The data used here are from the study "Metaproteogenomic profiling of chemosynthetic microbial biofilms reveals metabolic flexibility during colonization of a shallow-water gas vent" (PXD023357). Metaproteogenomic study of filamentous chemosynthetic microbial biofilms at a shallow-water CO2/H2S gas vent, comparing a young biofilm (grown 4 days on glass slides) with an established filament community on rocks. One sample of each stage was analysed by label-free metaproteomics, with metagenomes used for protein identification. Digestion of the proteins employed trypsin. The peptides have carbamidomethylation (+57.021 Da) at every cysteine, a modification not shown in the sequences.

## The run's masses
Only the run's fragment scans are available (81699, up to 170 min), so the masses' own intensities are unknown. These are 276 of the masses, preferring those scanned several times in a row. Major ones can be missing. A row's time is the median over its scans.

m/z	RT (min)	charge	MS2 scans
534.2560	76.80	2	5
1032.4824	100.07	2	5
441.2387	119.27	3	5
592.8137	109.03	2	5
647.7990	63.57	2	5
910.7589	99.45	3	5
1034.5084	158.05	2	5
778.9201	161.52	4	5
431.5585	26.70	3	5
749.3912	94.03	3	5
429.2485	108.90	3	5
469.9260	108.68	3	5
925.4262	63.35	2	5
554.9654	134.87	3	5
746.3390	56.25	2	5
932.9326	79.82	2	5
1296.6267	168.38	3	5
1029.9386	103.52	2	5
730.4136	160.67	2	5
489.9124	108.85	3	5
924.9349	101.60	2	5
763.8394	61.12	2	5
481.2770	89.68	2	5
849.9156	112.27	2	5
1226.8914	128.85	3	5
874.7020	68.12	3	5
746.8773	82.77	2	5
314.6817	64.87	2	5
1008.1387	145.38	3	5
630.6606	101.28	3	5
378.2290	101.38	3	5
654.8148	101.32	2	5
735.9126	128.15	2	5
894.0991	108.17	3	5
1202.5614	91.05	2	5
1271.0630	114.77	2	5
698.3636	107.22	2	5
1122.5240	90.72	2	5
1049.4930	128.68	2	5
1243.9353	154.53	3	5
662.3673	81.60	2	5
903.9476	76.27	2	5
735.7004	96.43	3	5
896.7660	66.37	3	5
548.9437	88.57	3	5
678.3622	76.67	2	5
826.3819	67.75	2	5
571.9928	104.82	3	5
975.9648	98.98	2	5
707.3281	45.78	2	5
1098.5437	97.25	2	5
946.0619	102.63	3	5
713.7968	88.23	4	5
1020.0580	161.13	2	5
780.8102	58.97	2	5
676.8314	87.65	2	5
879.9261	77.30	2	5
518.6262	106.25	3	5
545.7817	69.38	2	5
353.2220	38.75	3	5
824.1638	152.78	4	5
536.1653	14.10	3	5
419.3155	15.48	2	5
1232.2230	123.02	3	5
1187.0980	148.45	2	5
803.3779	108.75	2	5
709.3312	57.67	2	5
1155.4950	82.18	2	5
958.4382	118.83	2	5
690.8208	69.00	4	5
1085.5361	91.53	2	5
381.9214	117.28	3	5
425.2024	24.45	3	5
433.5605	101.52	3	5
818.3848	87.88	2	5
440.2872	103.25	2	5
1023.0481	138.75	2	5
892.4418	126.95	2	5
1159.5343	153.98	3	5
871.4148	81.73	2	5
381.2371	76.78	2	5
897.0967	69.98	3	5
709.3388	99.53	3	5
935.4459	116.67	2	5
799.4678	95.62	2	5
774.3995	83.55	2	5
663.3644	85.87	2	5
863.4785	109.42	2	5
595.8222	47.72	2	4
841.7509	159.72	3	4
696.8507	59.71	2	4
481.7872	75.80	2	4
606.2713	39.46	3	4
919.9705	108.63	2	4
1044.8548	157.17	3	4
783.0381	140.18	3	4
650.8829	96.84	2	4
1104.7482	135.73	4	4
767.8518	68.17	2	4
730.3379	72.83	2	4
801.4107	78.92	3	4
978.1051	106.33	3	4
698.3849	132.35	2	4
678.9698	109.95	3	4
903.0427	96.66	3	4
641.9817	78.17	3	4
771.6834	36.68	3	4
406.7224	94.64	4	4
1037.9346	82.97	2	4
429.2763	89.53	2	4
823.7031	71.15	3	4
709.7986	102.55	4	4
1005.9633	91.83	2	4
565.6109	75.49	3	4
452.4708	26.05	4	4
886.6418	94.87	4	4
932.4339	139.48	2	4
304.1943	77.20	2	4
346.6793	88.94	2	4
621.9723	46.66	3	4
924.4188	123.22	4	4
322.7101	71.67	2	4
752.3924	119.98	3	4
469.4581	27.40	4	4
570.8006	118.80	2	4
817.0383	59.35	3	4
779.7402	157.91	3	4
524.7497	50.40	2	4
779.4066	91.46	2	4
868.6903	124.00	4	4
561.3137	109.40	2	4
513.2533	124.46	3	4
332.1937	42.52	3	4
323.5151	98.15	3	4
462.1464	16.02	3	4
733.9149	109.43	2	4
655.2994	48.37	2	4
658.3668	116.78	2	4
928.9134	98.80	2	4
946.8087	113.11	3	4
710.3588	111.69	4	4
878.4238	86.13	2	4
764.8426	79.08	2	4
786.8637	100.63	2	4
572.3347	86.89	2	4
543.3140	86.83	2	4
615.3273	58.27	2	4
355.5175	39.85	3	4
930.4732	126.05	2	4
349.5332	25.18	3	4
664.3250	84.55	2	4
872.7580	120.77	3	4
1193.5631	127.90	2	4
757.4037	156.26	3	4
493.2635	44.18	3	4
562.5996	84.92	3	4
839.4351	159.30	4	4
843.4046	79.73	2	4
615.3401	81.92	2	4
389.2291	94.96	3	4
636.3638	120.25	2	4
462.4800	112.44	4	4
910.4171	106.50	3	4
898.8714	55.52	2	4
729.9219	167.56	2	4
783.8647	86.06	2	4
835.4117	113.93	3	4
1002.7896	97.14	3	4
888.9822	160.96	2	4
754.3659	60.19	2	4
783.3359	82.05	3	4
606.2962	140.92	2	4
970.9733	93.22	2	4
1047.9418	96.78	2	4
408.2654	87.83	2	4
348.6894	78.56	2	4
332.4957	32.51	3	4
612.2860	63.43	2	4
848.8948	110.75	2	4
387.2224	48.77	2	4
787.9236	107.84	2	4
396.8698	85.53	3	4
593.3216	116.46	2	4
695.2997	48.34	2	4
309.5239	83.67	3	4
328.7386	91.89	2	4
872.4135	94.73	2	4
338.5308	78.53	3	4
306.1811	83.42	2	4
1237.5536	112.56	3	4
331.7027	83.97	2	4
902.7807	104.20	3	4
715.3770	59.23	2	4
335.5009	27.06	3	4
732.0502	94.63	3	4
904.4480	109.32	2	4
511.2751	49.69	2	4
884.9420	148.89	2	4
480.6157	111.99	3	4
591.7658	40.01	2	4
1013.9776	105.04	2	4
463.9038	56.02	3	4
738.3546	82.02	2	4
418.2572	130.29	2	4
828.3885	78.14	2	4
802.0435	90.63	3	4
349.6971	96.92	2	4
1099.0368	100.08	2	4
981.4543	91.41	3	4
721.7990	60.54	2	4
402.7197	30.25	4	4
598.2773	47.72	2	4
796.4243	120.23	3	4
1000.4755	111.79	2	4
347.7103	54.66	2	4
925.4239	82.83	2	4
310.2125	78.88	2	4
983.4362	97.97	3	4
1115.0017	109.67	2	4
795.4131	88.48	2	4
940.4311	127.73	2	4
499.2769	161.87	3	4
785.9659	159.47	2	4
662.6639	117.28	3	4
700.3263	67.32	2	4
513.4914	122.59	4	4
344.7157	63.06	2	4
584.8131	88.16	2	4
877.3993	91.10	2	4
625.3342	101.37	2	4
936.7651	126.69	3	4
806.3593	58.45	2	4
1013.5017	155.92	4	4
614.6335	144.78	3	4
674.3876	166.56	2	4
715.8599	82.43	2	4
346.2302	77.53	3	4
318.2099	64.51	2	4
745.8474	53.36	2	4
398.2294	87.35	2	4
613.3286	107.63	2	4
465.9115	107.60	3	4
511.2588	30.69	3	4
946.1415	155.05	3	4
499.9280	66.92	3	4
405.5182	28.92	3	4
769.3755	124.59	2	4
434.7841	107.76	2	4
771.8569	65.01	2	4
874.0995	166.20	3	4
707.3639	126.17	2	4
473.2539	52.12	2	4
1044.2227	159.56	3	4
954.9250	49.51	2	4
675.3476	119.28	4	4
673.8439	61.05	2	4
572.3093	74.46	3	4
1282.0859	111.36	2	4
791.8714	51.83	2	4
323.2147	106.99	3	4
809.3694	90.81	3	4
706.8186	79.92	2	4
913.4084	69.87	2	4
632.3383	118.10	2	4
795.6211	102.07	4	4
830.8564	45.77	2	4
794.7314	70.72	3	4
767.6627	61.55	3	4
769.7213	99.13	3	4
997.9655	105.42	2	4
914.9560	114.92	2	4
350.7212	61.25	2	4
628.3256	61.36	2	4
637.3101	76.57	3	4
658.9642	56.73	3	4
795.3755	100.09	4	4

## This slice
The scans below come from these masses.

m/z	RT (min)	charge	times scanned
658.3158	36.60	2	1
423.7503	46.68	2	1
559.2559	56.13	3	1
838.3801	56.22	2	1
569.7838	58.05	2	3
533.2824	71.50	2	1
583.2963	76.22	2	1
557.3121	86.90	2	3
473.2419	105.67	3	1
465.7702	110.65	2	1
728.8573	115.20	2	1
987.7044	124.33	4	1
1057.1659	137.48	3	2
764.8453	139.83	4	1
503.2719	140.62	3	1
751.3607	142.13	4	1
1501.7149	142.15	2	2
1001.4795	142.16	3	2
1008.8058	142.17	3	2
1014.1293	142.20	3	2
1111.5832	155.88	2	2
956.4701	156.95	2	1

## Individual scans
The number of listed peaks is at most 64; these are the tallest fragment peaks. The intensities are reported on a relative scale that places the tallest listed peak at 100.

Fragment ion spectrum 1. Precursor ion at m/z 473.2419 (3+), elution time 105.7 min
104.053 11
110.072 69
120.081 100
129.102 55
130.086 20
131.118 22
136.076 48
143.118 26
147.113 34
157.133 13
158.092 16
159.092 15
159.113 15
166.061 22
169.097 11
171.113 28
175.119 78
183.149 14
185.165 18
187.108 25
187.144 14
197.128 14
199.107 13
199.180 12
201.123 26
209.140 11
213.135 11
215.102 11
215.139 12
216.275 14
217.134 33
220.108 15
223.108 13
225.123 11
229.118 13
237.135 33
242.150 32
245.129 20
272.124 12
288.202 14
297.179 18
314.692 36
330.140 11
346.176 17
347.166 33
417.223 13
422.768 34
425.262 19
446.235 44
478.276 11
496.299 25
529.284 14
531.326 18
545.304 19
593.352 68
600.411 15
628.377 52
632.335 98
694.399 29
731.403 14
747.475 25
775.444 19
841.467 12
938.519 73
Peak labels:
632.335: y6
175.119: y1
446.235: y4
347.166: y3
187.108: a2
545.304: y5
158.092: y1-NH3
731.403: y7
272.124: b3
215.102: b2
104.053: immonium M
330.140: y3-NH3
Ranked matches:
1. VDGVMNAVSVVGDR (confident)

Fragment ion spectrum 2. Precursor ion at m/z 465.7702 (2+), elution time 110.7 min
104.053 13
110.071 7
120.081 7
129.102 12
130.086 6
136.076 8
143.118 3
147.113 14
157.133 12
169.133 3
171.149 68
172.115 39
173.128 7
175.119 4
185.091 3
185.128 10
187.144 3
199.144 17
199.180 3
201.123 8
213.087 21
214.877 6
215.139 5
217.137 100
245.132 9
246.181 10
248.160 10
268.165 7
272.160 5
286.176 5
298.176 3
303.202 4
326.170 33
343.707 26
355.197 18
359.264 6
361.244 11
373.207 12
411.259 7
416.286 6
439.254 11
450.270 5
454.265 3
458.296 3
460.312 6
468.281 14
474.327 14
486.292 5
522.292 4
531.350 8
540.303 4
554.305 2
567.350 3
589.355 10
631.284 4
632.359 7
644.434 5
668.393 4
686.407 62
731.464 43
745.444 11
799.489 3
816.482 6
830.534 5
Peak labels:
217.137: a2
686.407: y6
326.170: internal LPD
343.707: y6^2
147.113: y1
474.327: y4
104.053: immonium M
129.102: y1-H2O
361.244: y3
439.254: internal LPDI
248.160: y2
589.355: y5
245.132: b2
130.086: y1-NH3
286.176: y5-H2O^2
668.393: y6-H2O
540.303: internal PDILT
799.489: y7
Ranked matches:
1. MLPDILTK (confident)
Probably mixed in: VVSLATIVK, 2+, precursor 465.31. Ions: b2 199.144, y2 246.181, y3 359.264, y4 460.312, y5 531.350, y6 644.434, y7 731.464, y8 830.534

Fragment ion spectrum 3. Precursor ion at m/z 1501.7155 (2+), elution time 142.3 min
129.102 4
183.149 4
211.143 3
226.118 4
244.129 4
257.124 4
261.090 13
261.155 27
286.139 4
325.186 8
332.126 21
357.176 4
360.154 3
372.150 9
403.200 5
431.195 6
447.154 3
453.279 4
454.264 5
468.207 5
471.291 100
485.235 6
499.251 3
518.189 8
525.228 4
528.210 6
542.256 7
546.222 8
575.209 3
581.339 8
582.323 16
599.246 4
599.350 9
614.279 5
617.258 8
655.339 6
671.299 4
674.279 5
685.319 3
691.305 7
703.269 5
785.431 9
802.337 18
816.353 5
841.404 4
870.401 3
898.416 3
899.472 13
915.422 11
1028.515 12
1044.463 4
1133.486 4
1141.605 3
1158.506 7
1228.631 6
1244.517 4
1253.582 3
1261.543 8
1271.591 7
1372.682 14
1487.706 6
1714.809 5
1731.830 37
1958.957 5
Peak labels:
471.291: y4
1731.830: y15
261.155: y2
332.126: b3
802.337: b8
582.323: y5-NH3
1372.682: y12
261.090: b2
899.472: y7
1028.515: y8
915.422: b9
785.431: y6
599.350: y5
372.150: internal DAGQ
325.186: internal PIN
546.222: b5
617.258: b6
1158.506: b12
1271.591: b13
1228.631: y10
528.210: b5-H2O
1487.706: y13
431.195: b4
1714.809: y15-NH3
454.264: y4-NH3
674.279: b7
1958.957: y18
403.200: a4
1044.463: b10
453.279: y4-H2O
226.118: internal QP
244.129: y2-NH3
183.149: internal LP-CO
257.124: internal AGQ
599.246: b6-H2O
129.102: y1-H2O
357.176: internal IEN
286.139: internal AVD
1253.582: b13-H2O
1141.605: y9
360.154: internal PFD
211.143: internal LP
Ranked matches:
1. MEAVDAGQIEGGLPFDGSSIENWQPINK (confident)

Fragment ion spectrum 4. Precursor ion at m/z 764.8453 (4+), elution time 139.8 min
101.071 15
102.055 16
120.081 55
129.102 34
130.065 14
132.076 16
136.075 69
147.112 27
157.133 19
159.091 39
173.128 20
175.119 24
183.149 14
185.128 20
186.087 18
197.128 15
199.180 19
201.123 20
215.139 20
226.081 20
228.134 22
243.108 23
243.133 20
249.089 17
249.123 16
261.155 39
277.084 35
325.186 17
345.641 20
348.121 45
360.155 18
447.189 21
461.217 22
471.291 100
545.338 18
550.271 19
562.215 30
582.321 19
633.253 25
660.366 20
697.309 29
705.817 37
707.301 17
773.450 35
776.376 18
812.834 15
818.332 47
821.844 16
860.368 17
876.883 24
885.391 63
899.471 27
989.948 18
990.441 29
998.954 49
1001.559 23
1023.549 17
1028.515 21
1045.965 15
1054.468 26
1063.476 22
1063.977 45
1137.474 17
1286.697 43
Compared with scan 3, the neutral mass is about 53.94 Da heavier. Recurring here: that scan's y2, y4, y7 and y8.
Peak labels:
471.291: y4
885.391: y15^2
120.081: immonium F
998.954: y18^2
818.332: b8
1063.977: y19^2 iso1
348.121: b3
261.155: y2
159.091: immonium W
277.084: b2
129.102: y1-H2O
562.215: b5
990.441: y18-NH3^2
147.112: y1
899.471: y7
1054.468: y19-H2O^2
633.253: b6
876.883: y15-NH3^2
1063.476: y19^2
228.134: internal IN
447.189: b4
1028.515: y8
173.128: internal SI-CO
201.123: internal SI
215.139: internal IE-CO
243.133: internal IE
582.321: y5-NH3
989.948: y18-H2O^2
186.087: internal GQ
249.089: a2
325.186: internal PIN
102.055: immonium E
101.071: immonium Q
Ranked matches:
1. M(ox)EAVDAGQIEGGLPFDGSSIENWQPINK with a calcium ion in place of two protons (+37.947 Da) (unlocalised) (fairly confident)

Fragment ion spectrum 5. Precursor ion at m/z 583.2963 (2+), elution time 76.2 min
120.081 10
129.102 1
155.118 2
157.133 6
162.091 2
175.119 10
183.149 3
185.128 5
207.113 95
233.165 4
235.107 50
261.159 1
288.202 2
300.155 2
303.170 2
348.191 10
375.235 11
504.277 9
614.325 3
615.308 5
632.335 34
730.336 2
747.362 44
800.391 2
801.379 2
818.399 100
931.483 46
Peak labels:
818.399: y7
207.113: a2
235.107: b2
931.483: y8
747.362: y6
632.335: y5
375.235: y3
120.081: immonium F
175.119: y1
348.191: b3
504.277: y4
157.133: internal IA-CO
185.128: internal IA
615.308: y5-NH3
233.165: internal FI-CO
614.325: y5-H2O
288.202: y2
800.391: y7-H2O
730.336: y6-NH3
801.379: y7-NH3
300.155: internal IAD
261.159: internal FI
Ranked matches:
1. SFIADQESLR (confident)

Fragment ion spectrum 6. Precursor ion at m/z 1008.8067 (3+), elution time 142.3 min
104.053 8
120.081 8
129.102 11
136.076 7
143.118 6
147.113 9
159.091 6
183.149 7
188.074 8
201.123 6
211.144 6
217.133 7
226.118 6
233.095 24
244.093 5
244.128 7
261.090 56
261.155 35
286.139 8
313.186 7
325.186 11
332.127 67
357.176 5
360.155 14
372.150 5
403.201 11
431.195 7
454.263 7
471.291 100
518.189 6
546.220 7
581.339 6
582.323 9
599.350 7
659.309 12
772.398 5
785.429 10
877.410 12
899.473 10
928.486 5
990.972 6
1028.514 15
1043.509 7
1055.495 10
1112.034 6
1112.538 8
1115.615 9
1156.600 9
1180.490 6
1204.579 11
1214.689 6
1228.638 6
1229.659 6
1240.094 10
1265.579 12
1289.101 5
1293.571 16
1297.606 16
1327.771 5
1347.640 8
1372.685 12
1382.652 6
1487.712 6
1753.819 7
Compared with scan 3, the neutral mass is about 21.98 Da heavier. Shared peaks include scan 3's y4, y5, y6, y7, y8, y10, y12 and y13. Shifted by that mass: that scan's b12 to 1180.490, b13 to 1293.571.
Peak labels:
471.291: y4
332.127: b3
261.090: b2
261.155: y2
233.095: a2
1297.606: y24^2
1293.571: b13
1028.514: y8
360.155: internal PFD
1265.579: a13
1372.685: y12
1204.579: y22^2
129.102: y1-H2O
325.186: internal PIN
403.201: a4
899.473: y7
1240.094: y23^2
785.429: y6
1055.495: y19^2
582.323: y5-NH3
147.113: y1
120.081: immonium F
1112.538: y20^2 iso1
286.139: internal AVD
104.053: immonium M
244.128: y2-NH3
431.195: b4
599.350: y5
454.263: y4-NH3
546.220: b5
183.149: internal LP-CO
159.091: immonium W
1382.652: y26^2
201.123: internal SI
1180.490: b12
226.118: internal QP
1228.638: y10
211.144: internal LP
1112.034: y20^2
1487.712: y13
1289.101: y24-NH3^2
372.150: internal DAGQ
244.093: internal EN
357.176: internal IEN
Ranked matches:
1. MEAVDAGQIEGGLPFDGSSIENWQPINK plus a sodium ion in place of a proton (+21.982 Da), site not determined (fairly confident)

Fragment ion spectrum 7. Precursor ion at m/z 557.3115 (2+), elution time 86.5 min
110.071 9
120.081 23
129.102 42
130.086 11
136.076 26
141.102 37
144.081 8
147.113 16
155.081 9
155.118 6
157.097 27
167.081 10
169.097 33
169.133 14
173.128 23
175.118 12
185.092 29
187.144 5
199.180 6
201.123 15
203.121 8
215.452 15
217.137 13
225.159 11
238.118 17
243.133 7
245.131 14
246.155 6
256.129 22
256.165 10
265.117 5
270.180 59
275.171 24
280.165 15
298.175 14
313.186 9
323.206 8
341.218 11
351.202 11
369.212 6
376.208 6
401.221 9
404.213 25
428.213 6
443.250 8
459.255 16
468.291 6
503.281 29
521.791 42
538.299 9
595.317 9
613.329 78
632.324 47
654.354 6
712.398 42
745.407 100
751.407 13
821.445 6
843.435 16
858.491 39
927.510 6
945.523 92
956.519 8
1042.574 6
Peak labels:
745.407: y7
945.523: y9
632.324: y6
129.102: y1-H2O
521.791: y10^2
858.491: y8
141.102: a2
169.097: b2
185.092: internal PS
503.281: y5
157.097: internal PS-CO
404.213: y4
275.171: y3
256.129: b3
238.118: b3-H2O
147.113: y1
280.165: internal PSI-H2O
201.123: y2-NH3
298.175: internal PSI
341.218: a4
351.202: b4-H2O
130.086: y1-NH3
167.081: internal PS-H2O
443.250: internal SILQ(deam)
243.133: internal LQ(deam)
369.212: b4
821.445: b8-H2O
1042.574: y10
927.510: y9-H2O
Ranked matches:
1. APSILQ(deam)VEGAK (confident)

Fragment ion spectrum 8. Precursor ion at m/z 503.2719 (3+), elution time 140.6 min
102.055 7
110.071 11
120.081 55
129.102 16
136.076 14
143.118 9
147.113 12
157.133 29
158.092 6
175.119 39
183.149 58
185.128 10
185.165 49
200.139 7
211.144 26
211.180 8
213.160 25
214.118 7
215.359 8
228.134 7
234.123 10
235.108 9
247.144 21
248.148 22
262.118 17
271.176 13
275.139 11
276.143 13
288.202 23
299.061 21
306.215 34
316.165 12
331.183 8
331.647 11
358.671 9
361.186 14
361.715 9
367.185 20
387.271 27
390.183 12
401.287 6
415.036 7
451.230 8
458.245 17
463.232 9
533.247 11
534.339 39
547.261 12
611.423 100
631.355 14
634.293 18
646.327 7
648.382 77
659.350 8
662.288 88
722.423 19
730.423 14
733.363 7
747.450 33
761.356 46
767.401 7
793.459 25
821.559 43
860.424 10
Peak labels:
662.288: b5
648.382: y5
120.081: immonium F
761.356: b6
175.119: y1
534.339: y4
747.450: y6
387.271: y3
288.202: y2
634.293: a5
631.355: y5-NH3
730.423: y6-NH3
361.186: internal VNF
271.176: y2-NH3
547.261: internal FRNE
331.647: b5^2
533.247: b4
860.424: b7
235.108: a2
733.363: a6
102.055: immonium E
158.092: y1-NH3
Ranked matches:
1. DFRNEVVNFVLR (confident)

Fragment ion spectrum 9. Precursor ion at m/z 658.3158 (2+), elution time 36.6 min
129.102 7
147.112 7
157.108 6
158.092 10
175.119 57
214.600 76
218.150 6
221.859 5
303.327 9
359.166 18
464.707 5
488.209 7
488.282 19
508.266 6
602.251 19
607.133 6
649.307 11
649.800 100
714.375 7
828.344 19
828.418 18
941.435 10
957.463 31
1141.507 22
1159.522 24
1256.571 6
Peak labels:
649.800: prec-NH3^2
175.119: y1
957.463: y8
1159.522: y10
1141.507: b10
488.282: y4
828.344: b7
602.251: b5
359.166: b3
828.418: y7
649.307: prec-H2O^2
941.435: b8
158.092: y1-NH3
714.375: y6
488.209: b4
157.108: y1-H2O
Ranked matches:
1. RSDENPEIAER (confident)

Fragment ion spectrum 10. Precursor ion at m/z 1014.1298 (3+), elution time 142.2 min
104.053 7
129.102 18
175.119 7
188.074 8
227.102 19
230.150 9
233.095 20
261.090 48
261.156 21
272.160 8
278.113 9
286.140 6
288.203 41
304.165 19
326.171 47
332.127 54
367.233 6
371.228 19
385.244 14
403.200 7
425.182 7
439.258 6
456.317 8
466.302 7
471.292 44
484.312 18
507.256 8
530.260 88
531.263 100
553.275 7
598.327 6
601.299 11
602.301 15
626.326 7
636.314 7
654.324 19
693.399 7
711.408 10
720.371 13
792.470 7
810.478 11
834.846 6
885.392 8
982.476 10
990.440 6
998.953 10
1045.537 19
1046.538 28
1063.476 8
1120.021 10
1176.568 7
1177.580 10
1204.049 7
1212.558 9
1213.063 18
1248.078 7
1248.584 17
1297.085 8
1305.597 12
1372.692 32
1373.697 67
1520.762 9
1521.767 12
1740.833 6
Peak labels:
332.127: b3
261.090: b2
471.292: y4
1372.692: y12
261.156: y2
233.095: a2
129.102: y1-H2O
1213.063: y22^2 iso1
1248.584: y23^2 iso1
1305.597: y24^2
998.953: y18^2
1120.021: y20^2
1212.558: y22^2
885.392: y15^2
1063.476: y19^2
1297.085: y24-NH3^2
1248.078: y23^2
1204.049: y22-NH3^2
104.053: immonium M
286.140: internal AVD
990.440: y18-NH3^2
Ranked matches:
1. MEAVDAGQIEGGLPFDGSSIENWQPINK with a potassium ion in place of a proton (+37.956 Da) (unlocalised) (tentative)

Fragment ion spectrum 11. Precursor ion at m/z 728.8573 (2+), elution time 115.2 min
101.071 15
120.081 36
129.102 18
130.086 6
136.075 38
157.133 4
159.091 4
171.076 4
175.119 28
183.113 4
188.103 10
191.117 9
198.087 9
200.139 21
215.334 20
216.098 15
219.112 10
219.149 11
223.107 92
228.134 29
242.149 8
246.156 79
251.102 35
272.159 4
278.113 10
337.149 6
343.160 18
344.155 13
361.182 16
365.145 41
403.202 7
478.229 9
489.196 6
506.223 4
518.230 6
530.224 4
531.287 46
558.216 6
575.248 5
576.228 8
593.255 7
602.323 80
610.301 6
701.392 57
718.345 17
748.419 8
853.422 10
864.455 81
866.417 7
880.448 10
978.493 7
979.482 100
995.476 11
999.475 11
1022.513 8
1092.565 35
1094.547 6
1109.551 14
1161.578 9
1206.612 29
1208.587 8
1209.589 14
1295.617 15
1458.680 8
Peak labels:
979.482: y9
223.107: a2
864.455: y8
602.323: y6
246.156: y2
701.392: y7
531.287: y5
365.145: b3
136.075: immonium Y
1092.565: y10
251.102: b2
1206.612: y11
228.134: internal NL
175.119: y1
200.139: internal NL-CO
343.160: internal NLD
361.182: y3
344.155: y3-NH3
278.113: internal YN
478.229: b4
242.149: internal AGI
576.228: b5-NH3
593.255: b5
337.149: a3
575.248: b5-H2O
506.223: internal YNLD
Ranked matches:
1. SYNLDYVAGIDAR (confident)

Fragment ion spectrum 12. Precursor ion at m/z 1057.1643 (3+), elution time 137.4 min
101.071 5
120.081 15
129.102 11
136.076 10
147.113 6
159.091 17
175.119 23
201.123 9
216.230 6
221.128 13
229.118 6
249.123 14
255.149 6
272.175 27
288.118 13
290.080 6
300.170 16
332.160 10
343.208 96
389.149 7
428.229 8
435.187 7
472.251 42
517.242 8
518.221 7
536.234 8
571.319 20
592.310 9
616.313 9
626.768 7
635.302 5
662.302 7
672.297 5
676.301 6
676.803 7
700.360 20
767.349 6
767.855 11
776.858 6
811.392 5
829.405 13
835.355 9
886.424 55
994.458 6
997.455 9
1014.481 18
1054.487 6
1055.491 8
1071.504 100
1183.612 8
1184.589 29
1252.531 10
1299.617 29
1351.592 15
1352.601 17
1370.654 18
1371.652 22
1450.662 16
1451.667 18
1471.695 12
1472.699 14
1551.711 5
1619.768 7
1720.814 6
Peak labels:
1071.504: y10
343.208: y3
886.424: y8
472.251: y4
1184.589: y11
1299.617: y12
272.175: a2
175.119: y1
1371.652: y13 iso1
571.319: y5
700.360: y6
1014.481: y9
1451.667: b11 iso1
1370.654: y13
1352.601: b10 iso1
159.091: immonium W
300.170: b2
1450.662: b11
120.081: immonium F
1351.592: b10
1472.699: y14 iso1
249.123: internal TF
221.128: internal TF-CO
288.118: internal TAD
829.405: y7
1471.695: y14
767.855: b12-H2O^2 iso1
136.076: immonium Y
1252.531: b9
201.123: internal VT
835.355: b6
997.455: y9-NH3
536.234: internal DEYK
1055.491: y10-NH3 iso1
517.242: internal KCEV
428.229: b3
626.768: b9^2
389.149: internal CEV
676.803: b10^2 iso1
435.187: internal FTAD
767.349: b12-H2O^2
1054.487: y10-NH3
676.301: b10^2
229.118: internal EV
290.080: internal CE
672.297: b5
1551.711: b12
811.392: y7-H2O
101.071: immonium Q
Ranked matches:
1. WLQDEYKCEVVTFTADLGQGEEVEPAR (fairly confident)
2. WLQDEYKCEVVTFTADIGQGEEVEPAR (doubtful)

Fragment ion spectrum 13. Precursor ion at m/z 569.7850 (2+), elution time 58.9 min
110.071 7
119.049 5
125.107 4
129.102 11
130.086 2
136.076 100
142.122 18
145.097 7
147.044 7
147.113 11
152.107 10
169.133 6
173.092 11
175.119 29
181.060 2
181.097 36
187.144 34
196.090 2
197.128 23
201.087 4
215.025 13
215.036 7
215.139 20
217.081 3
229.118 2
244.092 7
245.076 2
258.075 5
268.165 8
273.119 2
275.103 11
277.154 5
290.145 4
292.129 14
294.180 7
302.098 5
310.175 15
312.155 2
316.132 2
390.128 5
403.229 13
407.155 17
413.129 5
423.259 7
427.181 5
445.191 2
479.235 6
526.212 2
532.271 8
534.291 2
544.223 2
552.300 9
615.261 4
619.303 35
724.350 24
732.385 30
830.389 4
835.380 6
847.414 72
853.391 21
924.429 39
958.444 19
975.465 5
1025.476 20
Peak labels:
136.076: immonium Y
924.429: y8
187.144: a2
724.350: y6
197.128: b2-H2O
853.391: y7
1025.476: y9
215.139: b2
310.175: y2
147.113: y1
129.102: y1-H2O
173.092: internal TA
552.300: y4
268.165: b3-H2O
145.097: internal TA-CO
423.259: y3
835.380: y7-H2O
277.154: internal LY
302.098: internal EGD
201.087: internal AE
217.081: internal DE-CO
534.291: y4-H2O
245.076: internal DE
130.086: y1-NH3
Ranked matches:
1. LTAEGDELYK (confident)

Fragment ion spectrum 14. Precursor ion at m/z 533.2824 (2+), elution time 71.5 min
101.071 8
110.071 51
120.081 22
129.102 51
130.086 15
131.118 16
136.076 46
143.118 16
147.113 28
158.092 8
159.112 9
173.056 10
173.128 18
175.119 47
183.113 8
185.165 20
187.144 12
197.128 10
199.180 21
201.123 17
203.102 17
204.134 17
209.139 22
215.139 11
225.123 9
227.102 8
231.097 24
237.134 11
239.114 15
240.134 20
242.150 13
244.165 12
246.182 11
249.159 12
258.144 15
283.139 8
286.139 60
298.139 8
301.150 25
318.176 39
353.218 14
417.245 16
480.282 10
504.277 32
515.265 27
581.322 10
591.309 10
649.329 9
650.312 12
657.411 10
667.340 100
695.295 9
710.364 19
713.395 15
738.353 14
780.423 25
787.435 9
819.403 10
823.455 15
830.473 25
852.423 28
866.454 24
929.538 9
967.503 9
Peak labels:
667.340: y6
286.139: b3
129.102: y1-H2O
136.076: immonium Y
318.176: y3
504.277: y5
147.113: y1
780.423: y7
301.150: y3-NH3
204.134: y2
417.245: y4
258.144: a3
130.086: y1-NH3
650.312: y6-NH3
173.056: b2
Ranked matches:
1. GDLIYSVNGK (confident)

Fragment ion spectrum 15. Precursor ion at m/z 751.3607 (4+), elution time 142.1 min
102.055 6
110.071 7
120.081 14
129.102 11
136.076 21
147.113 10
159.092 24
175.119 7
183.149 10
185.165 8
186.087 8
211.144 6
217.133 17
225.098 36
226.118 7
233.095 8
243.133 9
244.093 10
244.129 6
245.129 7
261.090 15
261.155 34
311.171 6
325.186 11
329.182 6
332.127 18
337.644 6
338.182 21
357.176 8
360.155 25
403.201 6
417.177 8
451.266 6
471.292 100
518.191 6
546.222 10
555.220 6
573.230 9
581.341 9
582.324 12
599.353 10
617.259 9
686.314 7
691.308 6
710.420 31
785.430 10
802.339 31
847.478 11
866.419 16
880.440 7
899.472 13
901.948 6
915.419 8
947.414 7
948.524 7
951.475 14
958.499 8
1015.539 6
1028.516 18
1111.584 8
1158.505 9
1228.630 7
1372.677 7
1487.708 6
The same neutral mass as scan 3, in a different charge state and at about the same time. The peaks in common include that scan's y4, y5, y6, y7, y8, y10, y12 and y13.
Peak labels:
471.292: y4
261.155: y2
802.339: b8
360.155: internal PFD
159.092: immonium W
1028.516: y8
332.127: b3
217.133: internal PF-CO
866.419: y15^2
261.090: b2
120.081: immonium F
951.475: y17^2
899.472: y7
582.324: y5-NH3
129.102: y1-H2O
325.186: internal PIN
599.353: y5
785.430: y6
244.093: internal EN
546.222: b5
183.149: internal LP-CO
147.113: y1
1158.505: b12
243.133: internal IE
617.259: b6
915.419: b9
357.176: internal IEN
417.177: internal PFDG
186.087: internal GQ
233.095: a2
226.118: internal QP
245.129: internal PF
1372.677: y12
1228.630: y10
102.055: immonium E
211.144: internal LP
244.129: y2-NH3
1487.708: y13
Ranked matches:
1. MEAVDAGQIEGGLPFDGSSIENWQPINK (confident)

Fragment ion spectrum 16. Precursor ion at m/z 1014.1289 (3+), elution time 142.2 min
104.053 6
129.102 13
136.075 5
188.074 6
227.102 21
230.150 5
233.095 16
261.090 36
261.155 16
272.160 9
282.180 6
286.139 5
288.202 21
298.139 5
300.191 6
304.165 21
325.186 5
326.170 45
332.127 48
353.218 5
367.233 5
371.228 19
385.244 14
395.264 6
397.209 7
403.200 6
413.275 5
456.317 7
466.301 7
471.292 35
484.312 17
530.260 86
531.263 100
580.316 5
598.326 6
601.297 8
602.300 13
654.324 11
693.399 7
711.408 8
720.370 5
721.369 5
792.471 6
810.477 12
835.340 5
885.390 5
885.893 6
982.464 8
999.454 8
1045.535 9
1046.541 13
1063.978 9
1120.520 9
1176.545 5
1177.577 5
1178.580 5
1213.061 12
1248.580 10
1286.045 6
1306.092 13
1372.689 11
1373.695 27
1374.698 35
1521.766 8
Peak labels:
332.127: b3
261.090: b2
471.292: y4
233.095: a2
261.155: y2
129.102: y1-H2O
1372.689: y12
104.053: immonium M
885.893: y15^2 iso1
885.390: y15^2
Ranked matches:
1. MEAVDAGQIEGGLPFDGSSIENWQPINK + a calcium ion in place of two protons (+37.947 Da) (site open) (tentative)

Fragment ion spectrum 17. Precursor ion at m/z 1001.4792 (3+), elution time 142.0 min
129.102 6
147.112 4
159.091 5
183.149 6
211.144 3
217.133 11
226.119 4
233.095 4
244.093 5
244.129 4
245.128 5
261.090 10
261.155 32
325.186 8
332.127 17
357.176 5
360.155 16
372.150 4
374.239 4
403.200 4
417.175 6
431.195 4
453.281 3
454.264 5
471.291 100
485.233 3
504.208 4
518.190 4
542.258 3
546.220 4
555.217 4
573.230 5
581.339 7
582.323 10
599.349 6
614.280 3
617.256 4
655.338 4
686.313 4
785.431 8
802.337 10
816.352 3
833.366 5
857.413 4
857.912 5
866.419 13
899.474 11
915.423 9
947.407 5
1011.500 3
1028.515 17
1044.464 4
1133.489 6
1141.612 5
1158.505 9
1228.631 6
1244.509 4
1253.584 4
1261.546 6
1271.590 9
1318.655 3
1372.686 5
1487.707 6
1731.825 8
Same neutral mass as scan 3, at another charge and at about the same time. The peaks in common include scan 3's y5, y6, y7, y8, y10, y12, y13 and y15.
Peak labels:
471.291: y4
261.155: y2
332.127: b3
1028.515: y8
360.155: internal PFD
866.419: y15^2
217.133: internal PF-CO
899.474: y7
261.090: b2
582.323: y5-NH3
802.337: b8
915.423: b9
1271.590: b13
1158.505: b12
785.431: y6
1731.825: y15
325.186: internal PIN
1228.631: y10
1487.707: y13
129.102: y1-H2O
599.349: y5
183.149: internal LP-CO
417.175: internal PFDG
244.093: internal EN
159.091: immonium W
357.176: internal IEN
454.264: y4-NH3
1372.686: y12
857.912: y15-NH3^2
245.128: internal PF
147.112: y1
1044.464: b10
244.129: y2-NH3
374.239: y3
372.150: internal DAGQ
431.195: b4
617.256: b6
504.208: internal PFDGS
546.220: b5
226.119: internal QP
233.095: a2
403.200: a4
857.413: y15-H2O^2
1253.584: b13-H2O
453.281: y4-H2O
211.144: internal LP
Ranked matches:
1. MEAVDAGQIEGGLPFDGSSIENWQPINK (confident)

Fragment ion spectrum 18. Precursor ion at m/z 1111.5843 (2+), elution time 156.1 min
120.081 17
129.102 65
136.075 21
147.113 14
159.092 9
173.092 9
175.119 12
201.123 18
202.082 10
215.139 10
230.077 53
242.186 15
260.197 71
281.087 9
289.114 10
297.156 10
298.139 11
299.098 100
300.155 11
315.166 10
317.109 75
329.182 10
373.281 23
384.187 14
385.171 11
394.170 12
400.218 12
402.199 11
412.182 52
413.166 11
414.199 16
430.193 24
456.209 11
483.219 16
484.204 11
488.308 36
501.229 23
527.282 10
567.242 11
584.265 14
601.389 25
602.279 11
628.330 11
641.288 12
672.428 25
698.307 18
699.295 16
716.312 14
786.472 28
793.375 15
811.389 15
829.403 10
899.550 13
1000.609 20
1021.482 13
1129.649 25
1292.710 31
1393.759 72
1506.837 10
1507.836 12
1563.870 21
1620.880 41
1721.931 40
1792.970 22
Peak labels:
299.098: b3-H2O
317.109: b3
1393.759: y12
230.077: b2
412.182: b4-H2O
1620.880: y15
1721.931: y16
1292.710: y11
786.472: y7
1129.649: y10
430.193: b4
501.229: b5
1792.970: y17
136.075: immonium Y
1563.870: y14
1000.609: y9
698.307: b8-H2O
201.123: internal SL
483.219: b5-H2O
699.295: b8-NH3
242.186: internal LK
811.389: b9-H2O
584.265: b6-H2O
716.312: b8
899.550: y8
1507.836: y13 iso1
641.288: b7-H2O
413.166: b4-NH3
484.204: b5-NH3
602.279: b6
402.199: a4
202.082: a2
289.114: a3
829.403: b9
1506.837: y13
297.156: internal NSL-H2O
315.166: internal NSL
329.182: internal TGGI
215.139: internal IT
173.092: internal AT
Ranked matches:
1. DNSLATGGITYETLKALNVEL (confident)

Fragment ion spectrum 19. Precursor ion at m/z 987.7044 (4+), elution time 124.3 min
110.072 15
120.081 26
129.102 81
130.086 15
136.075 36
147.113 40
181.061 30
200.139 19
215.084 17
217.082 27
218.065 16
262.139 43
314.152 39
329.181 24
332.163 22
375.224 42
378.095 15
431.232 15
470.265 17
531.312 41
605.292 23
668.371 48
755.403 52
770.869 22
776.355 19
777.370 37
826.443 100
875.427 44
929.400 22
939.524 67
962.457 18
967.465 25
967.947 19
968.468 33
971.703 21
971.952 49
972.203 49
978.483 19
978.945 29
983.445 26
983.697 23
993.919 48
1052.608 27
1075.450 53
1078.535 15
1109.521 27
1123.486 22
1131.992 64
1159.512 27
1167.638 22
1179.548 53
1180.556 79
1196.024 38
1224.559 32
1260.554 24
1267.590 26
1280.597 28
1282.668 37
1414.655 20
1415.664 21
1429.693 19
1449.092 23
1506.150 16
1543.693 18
Peak labels:
129.102: y1-H2O
1131.992: b19^2
1075.450: b18^2
993.919: b17^2
875.427: b8
147.113: y1
1196.024: b20^2
136.075: immonium Y
1224.559: b11
1109.521: b10
120.081: immonium F
1260.554: b21^2
329.181: b3
605.292: b5
929.400: b16^2
1123.486: b19-NH3^2
776.355: b7
200.139: b2
962.457: b9
130.086: y1-NH3
110.072: immonium H
Ranked matches:
1. KAEFEGNVSFDECSKEEYIQQ(deam)MDDLLASHGVLEK picked at isotope +1 (leaning)
2. KAEFEGNVSFDECSKEEYIQQMDDLLASHGVLEK picked at isotope +2 (doubtful)
3. KAEFEGNVSFDECSKEEYIQ(deam)QMDDLLASHGVLEK picked at isotope +1 (doubtful)

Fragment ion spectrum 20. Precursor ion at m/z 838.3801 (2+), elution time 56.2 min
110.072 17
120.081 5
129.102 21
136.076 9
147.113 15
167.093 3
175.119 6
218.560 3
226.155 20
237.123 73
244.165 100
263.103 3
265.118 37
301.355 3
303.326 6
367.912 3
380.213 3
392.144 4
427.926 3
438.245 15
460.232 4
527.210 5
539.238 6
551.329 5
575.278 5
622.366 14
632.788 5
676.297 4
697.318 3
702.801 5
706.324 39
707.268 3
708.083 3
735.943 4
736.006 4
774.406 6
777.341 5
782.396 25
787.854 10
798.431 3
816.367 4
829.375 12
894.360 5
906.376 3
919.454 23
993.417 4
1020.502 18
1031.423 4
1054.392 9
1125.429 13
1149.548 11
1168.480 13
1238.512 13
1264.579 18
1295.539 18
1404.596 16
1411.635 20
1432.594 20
Peak labels:
244.165: y2
237.123: a2
706.324: y12^2
265.118: b2
782.396: y7
919.454: y8
129.102: y1-H2O
1432.594: b12
226.155: y2-H2O
1411.635: y12
1295.539: b11
1020.502: y9
1264.579: y11
110.072: immonium H
1404.596: a12
147.113: y1
438.245: y4
622.366: y6
1238.512: b10
1125.429: b9
829.375: prec-H2O^2
1149.548: y10
787.854: y13^2
136.076: immonium Y
1054.392: b8
120.081: immonium F
551.329: y5
575.278: y10^2
894.360: b7
527.210: b4
632.788: y11^2
392.144: internal FDE
460.232: y8^2
263.103: internal FD
697.318: y12-H2O^2
Ranked matches:
1. TYFDETHCAIGHPK (confident)

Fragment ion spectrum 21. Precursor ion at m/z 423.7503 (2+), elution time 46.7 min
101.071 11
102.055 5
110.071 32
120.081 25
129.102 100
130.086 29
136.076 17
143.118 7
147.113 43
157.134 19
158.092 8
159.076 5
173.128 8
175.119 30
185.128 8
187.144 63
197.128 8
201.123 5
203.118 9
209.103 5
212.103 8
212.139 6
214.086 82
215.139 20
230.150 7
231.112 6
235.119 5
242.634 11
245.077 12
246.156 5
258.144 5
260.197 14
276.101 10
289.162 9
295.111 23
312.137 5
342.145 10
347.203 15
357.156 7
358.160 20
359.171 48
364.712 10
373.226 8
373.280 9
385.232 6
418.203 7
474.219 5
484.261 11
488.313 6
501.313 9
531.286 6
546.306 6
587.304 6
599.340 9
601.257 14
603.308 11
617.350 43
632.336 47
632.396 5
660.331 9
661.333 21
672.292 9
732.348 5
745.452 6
Peak labels:
129.102: y1-H2O
147.113: y1
617.350: y5
130.086: y1-NH3
260.197: y2
364.712: y6-NH3^2
373.280: y3
599.340: y5-H2O
373.226: y6^2
230.150: b2
488.313: y4
745.452: y6
587.304: b5
212.139: b2-H2O
474.219: b4
102.055: immonium E
Ranked matches:
1. TKEDILK (doubtful)
2. TKEDIIK (doubtful)
3. TKEDLIK (doubtful)

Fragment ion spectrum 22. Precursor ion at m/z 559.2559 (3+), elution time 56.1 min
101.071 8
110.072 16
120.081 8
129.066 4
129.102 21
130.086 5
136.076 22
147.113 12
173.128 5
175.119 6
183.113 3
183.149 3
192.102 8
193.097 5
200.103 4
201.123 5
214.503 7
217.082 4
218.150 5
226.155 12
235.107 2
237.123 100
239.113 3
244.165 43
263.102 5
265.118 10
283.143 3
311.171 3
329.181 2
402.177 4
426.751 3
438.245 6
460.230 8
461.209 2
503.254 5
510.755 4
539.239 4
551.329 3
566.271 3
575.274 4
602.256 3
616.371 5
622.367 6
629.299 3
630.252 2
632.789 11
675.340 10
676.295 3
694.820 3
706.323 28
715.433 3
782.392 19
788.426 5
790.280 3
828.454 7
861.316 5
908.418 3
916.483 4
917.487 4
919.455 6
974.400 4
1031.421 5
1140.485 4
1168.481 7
Same neutral mass as scan 20, in a different charge state and at about the same time. Shared peaks include that scan's y5, y6, y7, y8, y8^2, y10^2, y11^2 and y12^2.
Peak labels:
237.123: a2
244.165: y2
706.323: y12^2
136.076: immonium Y
129.102: y1-H2O
782.392: y7
110.072: immonium H
226.155: y2-H2O
147.113: y1
632.789: y11^2
265.118: b2
120.081: immonium F
460.230: y8^2
622.367: y6
919.455: y8
438.245: y4
263.102: internal FD
130.086: y1-NH3
510.755: y9^2
575.274: y10^2
402.177: internal CAIG
551.329: y5
566.271: y10-H2O^2
239.113: internal TH
235.107: internal FD-CO
Ranked matches:
1. TYFDETHCAIGHPK (confident)

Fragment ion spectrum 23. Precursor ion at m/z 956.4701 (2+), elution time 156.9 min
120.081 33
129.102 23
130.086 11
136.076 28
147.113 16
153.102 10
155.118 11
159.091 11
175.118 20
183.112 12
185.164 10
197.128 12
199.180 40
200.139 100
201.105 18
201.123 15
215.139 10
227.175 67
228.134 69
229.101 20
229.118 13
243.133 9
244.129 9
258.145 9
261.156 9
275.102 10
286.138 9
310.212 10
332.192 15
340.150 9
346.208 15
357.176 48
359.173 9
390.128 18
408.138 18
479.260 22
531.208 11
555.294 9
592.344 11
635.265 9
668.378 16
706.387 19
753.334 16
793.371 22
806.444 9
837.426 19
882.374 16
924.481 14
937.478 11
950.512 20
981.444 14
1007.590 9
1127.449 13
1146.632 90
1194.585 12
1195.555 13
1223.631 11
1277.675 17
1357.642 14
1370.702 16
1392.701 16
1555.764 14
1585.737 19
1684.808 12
Peak labels:
200.139: a2
1146.632: y10
228.134: b2
357.176: b3
120.081: immonium F
136.076: immonium Y
129.102: y1-H2O
479.260: y4
229.101: internal MP
950.512: y8
706.387: y6
837.426: y7
201.105: internal MP-CO
408.138: internal Q(deam)YD
1277.675: y11
147.113: y1
668.378: internal PVLMNI
1392.701: y12
332.192: y3
1555.764: y13
1684.808: y14
197.128: internal PV
592.344: y5
130.086: y1-NH3
215.139: internal IQ(deam)-CO
310.212: internal PVL
340.150: b3-NH3
359.173: internal LMN
555.294: internal PVLMN
635.265: b5
243.133: internal IQ(deam)
261.156: y2
244.129: y2-NH3
Ranked matches:
1. NIQ(deam)YDMPVLMNIFANK (fairly confident)
2. N(deam)IQYDMPVLMNIFANK (doubtful)

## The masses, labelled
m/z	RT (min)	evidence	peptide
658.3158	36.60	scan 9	RSDENPEIAER
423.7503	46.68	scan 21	TKEDILK (I or L uncertain)
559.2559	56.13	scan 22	TYFDETHCAIGHPK
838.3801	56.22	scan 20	TYFDETHCAIGHPK
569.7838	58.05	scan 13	LTAEGDELYK
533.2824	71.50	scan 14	GDLIYSVNGK
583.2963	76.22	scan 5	SFIADQESLR
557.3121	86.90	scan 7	APSILQ(deam)VEGAK
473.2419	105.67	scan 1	VDGVMNAVSVVGDR
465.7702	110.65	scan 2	MLPDILTK
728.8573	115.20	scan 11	SYNLDYVAGIDAR
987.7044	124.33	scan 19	KAEFEGNVSFDECSKEEYIQQ(deam)MDDLLASHGVLEK picked at isotope +1 (uncertain)
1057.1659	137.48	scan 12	WLQDEYKCEVVTFTADLGQGEEVEPAR
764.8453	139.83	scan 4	M(ox)EAVDAGQIEGGLPFDGSSIENWQPINK and a calcium ion in place of two protons (+37.947 Da), position not fixed by the fragments
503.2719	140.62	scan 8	DFRNEVVNFVLR
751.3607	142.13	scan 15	MEAVDAGQIEGGLPFDGSSIENWQPINK
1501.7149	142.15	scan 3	MEAVDAGQIEGGLPFDGSSIENWQPINK
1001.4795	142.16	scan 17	MEAVDAGQIEGGLPFDGSSIENWQPINK
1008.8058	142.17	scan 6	MEAVDAGQIEGGLPFDGSSIENWQPINK plus a sodium ion in place of a proton (+21.982 Da), site not determined
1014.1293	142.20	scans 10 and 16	MEAVDAGQIEGGLPFDGSSIENWQPINK plus a potassium ion in place of a proton (+37.956 Da), site not determined (only a guess)
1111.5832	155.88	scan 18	DNSLATGGITYETLKALNVEL
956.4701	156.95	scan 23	NIQ(deam)YDMPVLMNIFANK (site uncertain)